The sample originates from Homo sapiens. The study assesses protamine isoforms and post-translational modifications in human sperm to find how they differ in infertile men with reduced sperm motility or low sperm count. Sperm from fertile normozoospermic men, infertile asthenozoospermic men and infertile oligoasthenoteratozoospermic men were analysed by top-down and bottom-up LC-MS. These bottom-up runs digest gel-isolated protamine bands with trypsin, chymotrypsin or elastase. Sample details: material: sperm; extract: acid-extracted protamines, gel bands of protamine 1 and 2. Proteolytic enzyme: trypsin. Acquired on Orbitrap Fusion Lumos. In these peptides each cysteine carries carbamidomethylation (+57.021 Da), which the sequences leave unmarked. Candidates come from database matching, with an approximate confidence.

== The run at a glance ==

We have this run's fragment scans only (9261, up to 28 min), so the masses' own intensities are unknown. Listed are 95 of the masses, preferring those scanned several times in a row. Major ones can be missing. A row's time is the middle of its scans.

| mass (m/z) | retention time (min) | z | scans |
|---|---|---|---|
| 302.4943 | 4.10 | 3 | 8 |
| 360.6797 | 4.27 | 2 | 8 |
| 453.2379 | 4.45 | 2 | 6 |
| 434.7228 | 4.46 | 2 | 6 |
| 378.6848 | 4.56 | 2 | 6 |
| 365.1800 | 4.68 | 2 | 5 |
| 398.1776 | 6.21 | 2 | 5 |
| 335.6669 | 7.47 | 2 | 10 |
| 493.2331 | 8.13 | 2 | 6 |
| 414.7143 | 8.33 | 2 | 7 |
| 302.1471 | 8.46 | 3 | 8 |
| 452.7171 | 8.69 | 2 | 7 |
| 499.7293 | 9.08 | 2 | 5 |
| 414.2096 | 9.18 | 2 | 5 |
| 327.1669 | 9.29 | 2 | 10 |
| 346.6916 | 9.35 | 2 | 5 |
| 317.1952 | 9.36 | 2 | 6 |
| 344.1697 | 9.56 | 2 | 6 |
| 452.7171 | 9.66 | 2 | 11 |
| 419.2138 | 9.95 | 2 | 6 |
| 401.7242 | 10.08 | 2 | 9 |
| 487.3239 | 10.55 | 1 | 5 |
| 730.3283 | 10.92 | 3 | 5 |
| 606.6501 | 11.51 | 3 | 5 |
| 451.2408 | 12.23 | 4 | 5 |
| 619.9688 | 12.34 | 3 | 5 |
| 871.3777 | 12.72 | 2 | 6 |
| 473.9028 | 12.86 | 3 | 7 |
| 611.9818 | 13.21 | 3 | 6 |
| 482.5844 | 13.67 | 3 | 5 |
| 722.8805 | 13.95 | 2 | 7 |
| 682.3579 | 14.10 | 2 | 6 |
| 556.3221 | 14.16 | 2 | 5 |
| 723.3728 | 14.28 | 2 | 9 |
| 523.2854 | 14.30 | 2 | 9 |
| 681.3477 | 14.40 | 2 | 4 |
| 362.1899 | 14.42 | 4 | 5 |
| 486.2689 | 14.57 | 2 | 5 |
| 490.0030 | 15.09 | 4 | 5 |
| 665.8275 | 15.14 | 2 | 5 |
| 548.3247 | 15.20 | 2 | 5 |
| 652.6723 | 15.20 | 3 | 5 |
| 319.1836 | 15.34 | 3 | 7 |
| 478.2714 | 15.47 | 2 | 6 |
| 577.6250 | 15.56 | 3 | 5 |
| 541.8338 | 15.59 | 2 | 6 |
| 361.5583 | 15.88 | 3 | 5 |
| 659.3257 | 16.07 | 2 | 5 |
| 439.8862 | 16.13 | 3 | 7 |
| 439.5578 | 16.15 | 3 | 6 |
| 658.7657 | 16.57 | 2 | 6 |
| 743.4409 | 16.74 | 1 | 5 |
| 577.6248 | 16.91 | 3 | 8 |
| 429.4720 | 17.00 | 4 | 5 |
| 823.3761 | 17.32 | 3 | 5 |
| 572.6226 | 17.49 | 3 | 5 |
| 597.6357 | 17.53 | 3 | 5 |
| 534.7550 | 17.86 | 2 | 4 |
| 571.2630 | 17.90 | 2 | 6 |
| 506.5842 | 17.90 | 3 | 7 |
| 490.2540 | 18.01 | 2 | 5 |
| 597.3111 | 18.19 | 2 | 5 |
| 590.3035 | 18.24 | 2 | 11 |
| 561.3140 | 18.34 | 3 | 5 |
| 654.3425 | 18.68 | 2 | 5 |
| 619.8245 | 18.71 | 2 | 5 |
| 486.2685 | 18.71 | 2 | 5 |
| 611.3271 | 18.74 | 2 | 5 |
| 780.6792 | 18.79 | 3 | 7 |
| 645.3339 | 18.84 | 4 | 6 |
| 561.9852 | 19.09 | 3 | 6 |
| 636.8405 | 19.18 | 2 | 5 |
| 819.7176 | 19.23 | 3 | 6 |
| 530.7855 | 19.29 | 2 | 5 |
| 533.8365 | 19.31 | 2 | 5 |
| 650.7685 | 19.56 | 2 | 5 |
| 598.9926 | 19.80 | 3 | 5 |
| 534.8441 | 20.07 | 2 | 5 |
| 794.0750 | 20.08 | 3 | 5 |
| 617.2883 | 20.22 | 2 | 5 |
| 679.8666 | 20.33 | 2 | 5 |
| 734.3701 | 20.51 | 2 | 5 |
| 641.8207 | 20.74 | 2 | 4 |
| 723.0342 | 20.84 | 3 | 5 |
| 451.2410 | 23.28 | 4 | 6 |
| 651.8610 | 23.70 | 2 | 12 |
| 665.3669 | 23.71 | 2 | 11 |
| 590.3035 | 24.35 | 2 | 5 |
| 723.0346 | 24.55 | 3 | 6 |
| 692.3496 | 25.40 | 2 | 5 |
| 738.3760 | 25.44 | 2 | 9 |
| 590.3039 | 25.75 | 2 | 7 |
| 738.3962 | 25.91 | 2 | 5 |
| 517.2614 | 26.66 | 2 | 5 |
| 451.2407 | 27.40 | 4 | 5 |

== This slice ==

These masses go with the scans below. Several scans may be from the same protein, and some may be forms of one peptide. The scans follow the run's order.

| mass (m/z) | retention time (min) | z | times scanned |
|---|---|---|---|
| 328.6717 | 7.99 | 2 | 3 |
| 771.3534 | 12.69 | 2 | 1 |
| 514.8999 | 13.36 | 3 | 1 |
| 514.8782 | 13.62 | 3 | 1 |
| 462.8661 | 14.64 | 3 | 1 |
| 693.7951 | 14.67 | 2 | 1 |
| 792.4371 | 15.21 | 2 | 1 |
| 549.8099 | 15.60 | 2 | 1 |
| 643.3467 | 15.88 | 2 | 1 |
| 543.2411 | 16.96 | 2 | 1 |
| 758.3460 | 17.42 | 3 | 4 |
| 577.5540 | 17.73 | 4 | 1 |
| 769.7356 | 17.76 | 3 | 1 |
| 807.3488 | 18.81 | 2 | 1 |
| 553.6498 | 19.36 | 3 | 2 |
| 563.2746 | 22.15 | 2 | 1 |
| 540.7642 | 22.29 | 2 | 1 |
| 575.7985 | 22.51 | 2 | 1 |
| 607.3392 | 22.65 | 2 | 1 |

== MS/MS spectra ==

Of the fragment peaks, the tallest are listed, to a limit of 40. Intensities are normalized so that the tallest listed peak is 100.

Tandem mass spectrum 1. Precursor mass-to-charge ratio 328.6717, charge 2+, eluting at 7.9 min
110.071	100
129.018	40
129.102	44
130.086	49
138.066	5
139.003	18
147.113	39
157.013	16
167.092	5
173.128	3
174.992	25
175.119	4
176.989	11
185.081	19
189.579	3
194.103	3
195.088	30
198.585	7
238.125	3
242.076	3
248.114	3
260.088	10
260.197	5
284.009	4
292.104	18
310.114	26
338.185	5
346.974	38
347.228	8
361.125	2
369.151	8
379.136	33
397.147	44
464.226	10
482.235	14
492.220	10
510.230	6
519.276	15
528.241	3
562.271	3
What it could be:
1. HSVATAA, 0.25
2. something unlisted, 0.75
Source protein: Proteasome adapter and scaffold protein ECM29 (ECPAS, Q5VYK3) (or a close relative), if the peptide is right
Ions assigned: 519.276 [y6] | 110.071 [imm(H)]

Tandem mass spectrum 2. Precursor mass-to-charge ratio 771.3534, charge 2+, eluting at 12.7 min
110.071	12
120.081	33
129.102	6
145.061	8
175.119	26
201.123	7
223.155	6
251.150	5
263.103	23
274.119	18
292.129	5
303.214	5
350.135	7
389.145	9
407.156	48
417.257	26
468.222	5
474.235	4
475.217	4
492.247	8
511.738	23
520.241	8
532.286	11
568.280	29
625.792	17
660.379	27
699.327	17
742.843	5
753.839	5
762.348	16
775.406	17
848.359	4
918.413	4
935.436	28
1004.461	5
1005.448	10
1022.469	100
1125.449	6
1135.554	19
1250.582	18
What it could be:
1. GSFDISCDKDNKR, 0.99
Source protein: Cathelicidin antimicrobial peptide (CAMP, P49913)
Ions assigned: 175.119 [y1] | 303.214 [y2] | 417.257 [y3] | 532.286 [y4] | 660.379 [y5] | 775.406 [y6] | 935.436 [y7] | 468.222 [y7(2+)] | 1022.469 [y8] | 511.738 [y8(2+)] | 1135.554 [y9] | 568.280 [y9(2+)] | 1250.582 [y10] | 625.792 [y10(2+)] | 699.327 [y11(2+)] | 742.843 [y12(2+)] | 145.061 [b2] | 292.129 [b3] | 407.156 [b4] | 520.241 [b5] | 1125.449 [b10] | 918.413 [y7-17] | 1004.461 [y8-18] | 1005.448 [y8-17] | 274.119 [b3-18] | 389.145 [b4-18] | 492.247 [a5] | 762.348 [p-18(2+)] | 201.123 [int IS] | 263.103 [int FD] | 350.135 [int SFD] | 120.081 [imm(F)]

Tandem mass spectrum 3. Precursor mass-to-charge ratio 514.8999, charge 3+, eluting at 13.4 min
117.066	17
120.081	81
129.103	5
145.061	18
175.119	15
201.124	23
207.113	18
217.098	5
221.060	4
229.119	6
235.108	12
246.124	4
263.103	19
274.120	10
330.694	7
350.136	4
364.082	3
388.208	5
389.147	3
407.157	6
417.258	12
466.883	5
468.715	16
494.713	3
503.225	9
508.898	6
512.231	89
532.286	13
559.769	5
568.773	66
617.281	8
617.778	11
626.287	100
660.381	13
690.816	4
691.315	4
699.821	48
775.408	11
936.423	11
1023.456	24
What it could be: no confident match

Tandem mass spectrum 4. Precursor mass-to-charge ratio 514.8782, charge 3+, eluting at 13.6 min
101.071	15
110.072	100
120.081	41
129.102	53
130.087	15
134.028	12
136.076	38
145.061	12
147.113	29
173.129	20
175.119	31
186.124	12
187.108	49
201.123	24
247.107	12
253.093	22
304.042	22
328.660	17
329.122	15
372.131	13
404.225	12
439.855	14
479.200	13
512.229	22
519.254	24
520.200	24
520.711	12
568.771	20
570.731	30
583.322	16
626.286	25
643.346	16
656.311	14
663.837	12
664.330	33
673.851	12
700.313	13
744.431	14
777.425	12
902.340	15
What it could be: not identified

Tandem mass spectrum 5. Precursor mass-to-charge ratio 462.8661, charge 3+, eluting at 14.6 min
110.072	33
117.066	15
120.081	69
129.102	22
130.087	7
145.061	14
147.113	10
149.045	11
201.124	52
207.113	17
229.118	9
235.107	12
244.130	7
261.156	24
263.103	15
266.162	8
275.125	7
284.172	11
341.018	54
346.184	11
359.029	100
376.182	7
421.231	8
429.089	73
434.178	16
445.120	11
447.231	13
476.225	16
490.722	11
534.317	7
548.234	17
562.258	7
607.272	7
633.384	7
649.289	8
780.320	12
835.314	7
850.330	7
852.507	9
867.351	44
What it could be: none found

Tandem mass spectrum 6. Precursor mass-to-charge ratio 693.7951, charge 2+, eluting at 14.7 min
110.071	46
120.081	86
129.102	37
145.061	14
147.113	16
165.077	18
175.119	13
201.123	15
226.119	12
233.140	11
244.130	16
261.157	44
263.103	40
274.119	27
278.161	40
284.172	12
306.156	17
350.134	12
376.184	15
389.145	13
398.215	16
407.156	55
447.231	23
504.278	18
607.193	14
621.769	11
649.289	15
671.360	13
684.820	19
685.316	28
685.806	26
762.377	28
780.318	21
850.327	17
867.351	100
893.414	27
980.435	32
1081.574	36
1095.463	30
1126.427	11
What it could be: unidentified

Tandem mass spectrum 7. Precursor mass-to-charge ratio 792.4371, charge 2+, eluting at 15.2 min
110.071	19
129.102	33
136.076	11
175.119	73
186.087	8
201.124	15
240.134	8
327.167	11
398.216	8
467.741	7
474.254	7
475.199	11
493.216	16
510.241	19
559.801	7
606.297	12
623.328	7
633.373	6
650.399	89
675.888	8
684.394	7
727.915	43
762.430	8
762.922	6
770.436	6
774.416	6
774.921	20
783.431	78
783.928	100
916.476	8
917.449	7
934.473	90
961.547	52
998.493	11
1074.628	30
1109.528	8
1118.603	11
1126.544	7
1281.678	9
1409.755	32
What it could be:
1. ESHRLPVDIAYKR, 0.99
Source protein: Desmoplakin (DSP, P15924)
Ions assigned: 175.119 [y1] | 650.399 [y5] | 961.547 [y8] | 1074.628 [y9] | 684.394 [y11(2+)] | 727.915 [y12(2+)] | 510.241 [b4] | 623.328 [b5] | 934.473 [b8] | 467.741 [b8(2+)] | 1118.603 [b10] | 559.801 [b10(2+)] | 1409.755 [b12] | 633.373 [y5-17] | 675.888 [y11-17(2+)] | 493.216 [b4-17] | 606.297 [b5-17] | 917.449 [b8-17] | 783.431 [p-18(2+)] | 783.928 [p-17(2+)] | 110.071 [imm(H)] | 136.076 [imm(Y)]

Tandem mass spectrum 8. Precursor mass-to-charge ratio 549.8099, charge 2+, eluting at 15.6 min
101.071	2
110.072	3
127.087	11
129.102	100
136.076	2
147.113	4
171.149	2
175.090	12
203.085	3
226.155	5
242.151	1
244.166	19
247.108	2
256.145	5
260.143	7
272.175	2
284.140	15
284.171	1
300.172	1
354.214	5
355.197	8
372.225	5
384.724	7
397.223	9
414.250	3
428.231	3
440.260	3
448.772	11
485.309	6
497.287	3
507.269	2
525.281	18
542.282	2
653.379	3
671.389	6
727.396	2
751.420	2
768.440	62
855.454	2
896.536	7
What it could be:
1. AMKPWIQPK, 0.99
Source protein: Alpha-S2-casein (CSN1S2, P02663, Bos taurus), a common contaminant
Ions assigned: 147.113 [y1] | 244.166 [y2] | 372.225 [y3] | 485.309 [y4] | 671.389 [y5] | 768.440 [y6] | 384.724 [y6(2+)] | 896.536 [y7] | 448.772 [y7(2+)] | 203.085 [b2] | 428.231 [b4] | 727.396 [b6] | 855.454 [b7] | 129.102 [y1-18] | 226.155 [y2-18] | 354.214 [y3-18] | 355.197 [y3-17] | 751.420 [y6-17] | 440.260 [y7-17(2+)] | 175.090 [a2] | 242.151 [int IQ] | 256.145 [int PW-28] | 260.143 [int MK] | 272.175 [int WI-28] | 284.140 [int PW] | 300.172 [int WI] | 397.223 [int PWI] | 525.281 [int PWIQ] | 101.071 [imm(Q)]

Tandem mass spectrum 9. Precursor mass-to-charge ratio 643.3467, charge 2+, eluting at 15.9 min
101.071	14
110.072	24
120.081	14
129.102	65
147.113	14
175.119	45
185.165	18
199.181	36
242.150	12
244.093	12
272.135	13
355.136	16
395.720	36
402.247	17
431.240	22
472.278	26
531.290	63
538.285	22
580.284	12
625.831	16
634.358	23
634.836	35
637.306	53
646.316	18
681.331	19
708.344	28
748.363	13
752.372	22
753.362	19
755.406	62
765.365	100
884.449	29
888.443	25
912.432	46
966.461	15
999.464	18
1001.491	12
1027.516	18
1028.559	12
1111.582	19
What it could be:
1. LQRLEDELNR, 0.99
Source protein: Desmoplakin (DSP, P15924)
Ions assigned: 175.119 [y1] | 402.247 [y3] | 531.290 [y4] | 646.316 [y5] | 888.443 [y7] | 242.150 [b2] | 755.406 [b6] | 884.449 [b7] | 1111.582 [b9] | 272.135 [y2-17] | 1027.516 [y8-17] | 634.836 [p-17(2+)] | 101.071 [imm(Q)]

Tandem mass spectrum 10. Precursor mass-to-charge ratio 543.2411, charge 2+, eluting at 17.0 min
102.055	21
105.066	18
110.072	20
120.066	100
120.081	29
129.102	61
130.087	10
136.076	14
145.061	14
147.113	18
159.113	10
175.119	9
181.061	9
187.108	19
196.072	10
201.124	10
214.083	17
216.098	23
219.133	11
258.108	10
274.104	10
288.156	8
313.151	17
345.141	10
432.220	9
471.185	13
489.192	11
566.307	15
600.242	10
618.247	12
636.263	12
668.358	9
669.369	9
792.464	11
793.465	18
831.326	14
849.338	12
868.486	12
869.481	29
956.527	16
What it could be:
1. GSSGEAFGSSVT, 0.90
Source protein: Keratin, type II cytoskeletal 2 epidermal (KRT2, P35908) (or a close relative), a common contaminant
Ions assigned: 120.066 [y1] | 219.133 [y2] | 145.061 [b2] | 489.192 [b6] | 636.263 [b7] | 102.055 [y1-18] | 201.124 [y2-18] | 288.156 [y3-18] | 214.083 [b3-18] | 471.185 [b6-18] | 618.247 [b7-18] | 849.338 [b10-18] | 258.108 [int GEA] | 274.104 [int SGE] | 345.141 [int SGEA] | 120.081 [imm(F)]

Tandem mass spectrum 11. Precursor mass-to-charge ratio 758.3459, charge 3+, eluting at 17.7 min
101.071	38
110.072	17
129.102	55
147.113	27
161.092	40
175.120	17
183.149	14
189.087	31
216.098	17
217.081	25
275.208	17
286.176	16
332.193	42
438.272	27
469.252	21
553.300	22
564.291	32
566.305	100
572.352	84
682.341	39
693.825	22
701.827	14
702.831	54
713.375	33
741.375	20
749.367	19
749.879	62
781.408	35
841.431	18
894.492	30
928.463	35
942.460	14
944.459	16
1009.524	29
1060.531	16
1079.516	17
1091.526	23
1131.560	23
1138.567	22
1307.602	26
What it could be:
1. TSQNSELNNM(+15.99)Q(+0.98)DLVEDYKK, 0.70
2. TSQNSELNN(+0.98)M(+15.99)QDLVEDYKK, 0.05
3. TSQN(+0.98)SELNNM(+15.99)QDLVEDYKK, 0.05
4. TSQNSELN(+0.98)NM(+15.99)QDLVEDYKK, 0.05
Source protein: Keratin, type II cytoskeletal 2 epidermal (KRT2, P35908) (or a close relative), a common contaminant
Ions assigned (best match): 147.113 [y1] | 275.208 [y2] | 438.272 [y3] | 553.300 [y4] | 682.341 [y5] | 781.408 [y6] | 894.492 [y7] | 1009.524 [y8] | 1138.567 [y9] | 189.087 [b2] | 129.102 [y1-18] | 161.092 [a2] | 101.071 [imm(Q)]

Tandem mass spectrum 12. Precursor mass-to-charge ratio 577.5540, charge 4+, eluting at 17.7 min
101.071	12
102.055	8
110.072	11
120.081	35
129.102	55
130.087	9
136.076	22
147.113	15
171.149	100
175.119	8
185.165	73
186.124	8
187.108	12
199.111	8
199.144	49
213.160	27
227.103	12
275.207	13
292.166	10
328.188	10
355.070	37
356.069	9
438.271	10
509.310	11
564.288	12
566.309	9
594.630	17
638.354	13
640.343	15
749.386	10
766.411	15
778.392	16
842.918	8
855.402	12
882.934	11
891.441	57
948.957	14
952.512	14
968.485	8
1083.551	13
What it could be:
1. VVIVDPETNKEMSVQEAYKK, 0.99
Source protein: Desmoplakin (DSP, P15924)
Ions assigned: 147.113 [y1] | 275.207 [y2] | 438.271 [y3] | 509.310 [y4] | 638.354 [y5] | 766.411 [y6] | 952.512 [y8] | 1083.551 [y9] | 778.392 [y13(2+)] | 842.918 [y14(2+)] | 891.441 [y15(2+)] | 594.630 [y15(3+)] | 948.957 [y16(2+)] | 199.144 [b2] | 129.102 [y1-18] | 130.087 [y1-17] | 749.386 [y6-17] | 882.934 [y15-17(2+)] | 171.149 [a2] | 185.165 [int VI-28] | 187.108 [int SV] | 213.160 [int VI] | 227.103 [int PE] | 292.166 [int YK] | 328.188 [int IVD] | 101.071 [imm(Q)] | 102.055 [imm(E)] | 136.076 [imm(Y)]

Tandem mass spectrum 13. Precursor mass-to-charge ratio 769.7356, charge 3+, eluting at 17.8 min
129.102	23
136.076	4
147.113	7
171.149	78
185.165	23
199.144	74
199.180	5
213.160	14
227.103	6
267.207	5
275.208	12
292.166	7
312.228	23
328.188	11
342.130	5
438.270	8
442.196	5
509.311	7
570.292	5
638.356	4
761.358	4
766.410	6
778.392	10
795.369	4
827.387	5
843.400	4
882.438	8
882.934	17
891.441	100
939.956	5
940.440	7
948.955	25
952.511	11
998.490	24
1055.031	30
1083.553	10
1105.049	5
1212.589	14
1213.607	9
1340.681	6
Same neutral mass as scan 12, in a different charge state and at about the same time. Recurring here: that scan's y4, y5, y6, y8, y9, y13(2+), y15(2+) and y16(2+).
What it could be:
1. VVIVDPETNKEMSVQEAYKK, 0.99
Source protein: Desmoplakin (DSP, P15924)
Ions assigned: 147.113 [y1] | 275.208 [y2] | 438.270 [y3] | 509.311 [y4] | 638.356 [y5] | 766.410 [y6] | 952.511 [y8] | 1083.553 [y9] | 1212.589 [y10] | 1340.681 [y11] | 778.392 [y13(2+)] | 891.441 [y15(2+)] | 948.955 [y16(2+)] | 998.490 [y17(2+)] | 1055.031 [y18(2+)] | 199.144 [b2] | 312.228 [b3] | 129.102 [y1-18] | 882.438 [y15-18(2+)] | 882.934 [y15-17(2+)] | 939.956 [y16-18(2+)] | 940.440 [y16-17(2+)] | 171.149 [a2] | 185.165 [int VI-28] | 213.160 [int VI] | 227.103 [int PE] | 292.166 [int YK] | 328.188 [int IVD] | 342.130 [int DPE] | 442.196 [int PETN] | 570.292 [int PETNK] | 136.076 [imm(Y)]

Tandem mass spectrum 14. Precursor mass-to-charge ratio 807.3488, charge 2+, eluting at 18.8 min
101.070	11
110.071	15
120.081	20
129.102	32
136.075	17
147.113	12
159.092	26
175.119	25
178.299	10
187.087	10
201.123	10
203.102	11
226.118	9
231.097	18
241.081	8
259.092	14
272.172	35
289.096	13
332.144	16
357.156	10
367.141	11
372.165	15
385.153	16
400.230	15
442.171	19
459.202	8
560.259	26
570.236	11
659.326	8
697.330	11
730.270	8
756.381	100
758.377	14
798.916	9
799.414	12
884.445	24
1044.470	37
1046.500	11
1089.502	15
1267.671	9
What it could be:
1. (-17.03)-QSWGQCQPVCQPR, 0.99
Source protein: Nephronectin (NPNT, Q6UXI9)
Ions assigned: 175.119 [y1] | 272.172 [y2] | 400.230 [y3] | 560.259 [y4] | 659.326 [y5] | 756.381 [y6] | 884.445 [y7] | 1044.470 [y8] | 385.153 [b3] | 442.171 [b4] | 570.236 [b5] | 730.270 [b6] | 367.141 [b3-18] | 357.156 [a3] | 226.118 [int QP] | 289.096 [int QC] | 372.165 [int WGQ] | 101.070 [imm(Q)] | 159.092 [imm(W)]

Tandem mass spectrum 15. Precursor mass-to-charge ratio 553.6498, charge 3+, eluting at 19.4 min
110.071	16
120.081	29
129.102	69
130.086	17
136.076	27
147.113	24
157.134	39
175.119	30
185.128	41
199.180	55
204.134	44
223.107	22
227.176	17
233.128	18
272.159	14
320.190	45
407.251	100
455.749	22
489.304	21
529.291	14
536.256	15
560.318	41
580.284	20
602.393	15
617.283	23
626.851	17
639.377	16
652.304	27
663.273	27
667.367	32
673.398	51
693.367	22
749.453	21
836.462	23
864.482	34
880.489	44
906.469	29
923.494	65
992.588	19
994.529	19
What it could be:
1. RLHPYKDFIATLGK, 0.99
Source protein: Prostatic acid phosphatase (ACP3, P15309)
Ions assigned: 147.113 [y1] | 204.134 [y2] | 489.304 [y5] | 602.393 [y6] | 749.453 [y7] | 864.482 [y8] | 992.588 [y9] | 626.851 [y11(2+)] | 407.251 [b3] | 667.367 [b5] | 455.749 [b7(2+)] | 129.102 [y1-18] | 130.086 [y1-17] | 639.377 [a5] | 272.159 [int TLG] | 110.071 [imm(H)] | 120.081 [imm(F)] | 136.076 [imm(Y)]

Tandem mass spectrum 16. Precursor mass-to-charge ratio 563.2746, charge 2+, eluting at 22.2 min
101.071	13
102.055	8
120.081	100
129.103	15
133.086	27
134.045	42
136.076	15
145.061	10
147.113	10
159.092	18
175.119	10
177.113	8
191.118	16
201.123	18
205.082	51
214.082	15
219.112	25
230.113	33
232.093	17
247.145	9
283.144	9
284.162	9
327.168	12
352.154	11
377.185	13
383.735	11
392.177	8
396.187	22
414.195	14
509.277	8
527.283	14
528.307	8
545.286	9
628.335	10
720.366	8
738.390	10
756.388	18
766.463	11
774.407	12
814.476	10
What it could be:
1. SGSLSLTQFAD, 0.99
Source protein: Desmoplakin (DSP, P15924)
Ions assigned: 134.045 [y1] | 205.082 [y2] | 352.154 [y3] | 145.061 [b2] | 232.093 [b3] | 545.286 [b6] | 774.407 [b8] | 214.082 [b3-18] | 327.168 [b4-18] | 414.195 [b5-18] | 527.283 [b6-18] | 628.335 [b7-18] | 756.388 [b8-18] | 191.118 [int FA-28] | 201.123 [int SL] | 219.112 [int FA] | 230.113 [int TQ] | 377.185 [int TQF] | 101.071 [imm(Q)] | 120.081 [imm(F)]

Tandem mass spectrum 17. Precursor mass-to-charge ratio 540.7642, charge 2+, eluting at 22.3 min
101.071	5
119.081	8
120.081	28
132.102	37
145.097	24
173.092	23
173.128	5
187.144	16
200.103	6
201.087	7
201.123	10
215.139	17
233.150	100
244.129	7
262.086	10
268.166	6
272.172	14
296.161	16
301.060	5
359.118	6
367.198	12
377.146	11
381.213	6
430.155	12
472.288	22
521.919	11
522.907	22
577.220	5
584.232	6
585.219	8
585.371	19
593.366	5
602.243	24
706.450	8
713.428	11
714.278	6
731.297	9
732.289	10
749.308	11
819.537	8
What it could be:
1. TAAENDFVTL, 0.99
Source protein: Keratin, type II cytoskeletal 2 epidermal (KRT2, P35908) (or a close relative), a common contaminant
Ions assigned: 132.102 [y1] | 233.150 [y2] | 173.092 [b2] | 244.129 [b3] | 602.243 [b6] | 749.308 [b7] | 215.139 [y2-18] | 584.232 [b6-18] | 585.219 [b6-17] | 731.297 [b7-18] | 732.289 [b7-17] | 145.097 [a2] | 173.128 [int VT-28] | 201.087 [int AE] | 201.123 [int VT] | 359.118 [int END] | 377.146 [int NDF] | 430.155 [int AEND] | 120.081 [imm(F)]

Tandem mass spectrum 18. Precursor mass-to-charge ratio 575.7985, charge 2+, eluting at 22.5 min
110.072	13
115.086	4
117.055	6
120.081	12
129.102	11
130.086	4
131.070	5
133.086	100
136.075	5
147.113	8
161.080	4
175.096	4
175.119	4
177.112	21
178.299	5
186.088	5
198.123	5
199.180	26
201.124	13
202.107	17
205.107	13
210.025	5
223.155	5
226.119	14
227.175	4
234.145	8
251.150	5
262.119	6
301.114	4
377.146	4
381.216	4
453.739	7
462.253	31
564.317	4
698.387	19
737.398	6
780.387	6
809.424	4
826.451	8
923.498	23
What it could be:
1. GQDLFGIWSK, 0.80
2. something unlisted, 0.20
Source protein: Prostatic acid phosphatase (ACP3, P15309), if the peptide is right
Ions assigned: 147.113 [y1] | 234.145 [y2] | 737.398 [y6] | 186.088 [b2] | 301.114 [b3] | 129.102 [y1-18] | 130.086 [y1-17] | 120.081 [imm(F)]

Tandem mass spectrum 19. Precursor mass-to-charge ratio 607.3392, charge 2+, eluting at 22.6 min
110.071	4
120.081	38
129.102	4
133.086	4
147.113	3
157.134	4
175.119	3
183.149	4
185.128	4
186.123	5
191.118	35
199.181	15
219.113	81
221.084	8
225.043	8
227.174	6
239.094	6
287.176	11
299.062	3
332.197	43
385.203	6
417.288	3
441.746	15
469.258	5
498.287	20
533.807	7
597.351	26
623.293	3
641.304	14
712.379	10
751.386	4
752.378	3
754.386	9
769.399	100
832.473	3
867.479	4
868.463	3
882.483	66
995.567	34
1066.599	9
What it could be:
1. FALLGDFFRK, 0.99
Source protein: Cathelicidin antimicrobial peptide (CAMP, P49913)
Ions assigned: 147.113 [y1] | 597.351 [y4] | 712.379 [y5] | 769.399 [y6] | 385.203 [y6(2+)] | 882.483 [y7] | 441.746 [y7(2+)] | 995.567 [y8] | 498.287 [y8(2+)] | 1066.599 [y9] | 533.807 [y9(2+)] | 219.113 [b2] | 332.197 [b3] | 129.102 [y1-18] | 751.386 [y6-18] | 752.378 [y6-17] | 191.118 [a2] | 157.134 [int AL-28] | 185.128 [int AL] | 199.181 [int LL-28] | 227.174 [int LL] | 120.081 [imm(F)]

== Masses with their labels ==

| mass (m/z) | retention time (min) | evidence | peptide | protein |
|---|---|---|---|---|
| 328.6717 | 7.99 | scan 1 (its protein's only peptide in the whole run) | HSVATAA (only a guess) | ECPAS (or a close relative), if the peptide is right (rests on one peptide) |
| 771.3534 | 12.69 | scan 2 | GSFDISCDKDNKR | CAMP |
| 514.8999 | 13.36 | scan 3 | unknown | - |
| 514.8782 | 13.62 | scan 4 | unknown | - |
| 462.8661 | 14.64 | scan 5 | unknown | - |
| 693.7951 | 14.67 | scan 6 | unknown | - |
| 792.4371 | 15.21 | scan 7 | ESHRLPVDIAYKR | DSP |
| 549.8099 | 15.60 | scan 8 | AMKPWIQPK | CSN1S2 of Bos taurus, a contaminant |
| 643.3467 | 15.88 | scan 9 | LQRLEDELNR | DSP |
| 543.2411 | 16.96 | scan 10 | GSSGEAFGSSVT | KRT2 (or a close relative), a contaminant |
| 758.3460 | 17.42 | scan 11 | TSQNSELNNM(+15.99)Q(+0.98)DLVEDYKK (site uncertain) | KRT2 (or a close relative), a contaminant |
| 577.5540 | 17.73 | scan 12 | VVIVDPETNKEMSVQEAYKK | DSP |
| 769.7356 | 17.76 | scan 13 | VVIVDPETNKEMSVQEAYKK | DSP |
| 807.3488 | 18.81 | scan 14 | (-17.03)-QSWGQCQPVCQPR | NPNT |
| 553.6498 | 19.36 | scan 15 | RLHPYKDFIATLGK | ACP3 |
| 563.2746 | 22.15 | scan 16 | SGSLSLTQFAD | DSP |
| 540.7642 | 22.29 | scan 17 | TAAENDFVTL | KRT2 (or a close relative), a contaminant |
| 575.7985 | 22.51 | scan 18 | GQDLFGIWSK (uncertain) | ACP3, if the peptide is right |
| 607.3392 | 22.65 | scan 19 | FALLGDFFRK | CAMP |

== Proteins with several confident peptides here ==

- Scans 2 and 19: 2 peptides of Cathelicidin antimicrobial peptide (CAMP, P49913). These scans cover residues 119-141 of its 170 residues.
- Scans 7, 9, 12, 13 and 16: 4 peptides of Desmoplakin (DSP, P15924). These scans cover residues 1829-1838, 2382-2394, 2466-2485 and 2549-2559 of its 2871 residues.
- Scans 10, 11 and 17: 3 peptides of Keratin, type II cytoskeletal 2 epidermal (KRT2, P35908), a common contaminant. These scans cover residues 248-266, 276-285 and 624-635 of its 639 residues.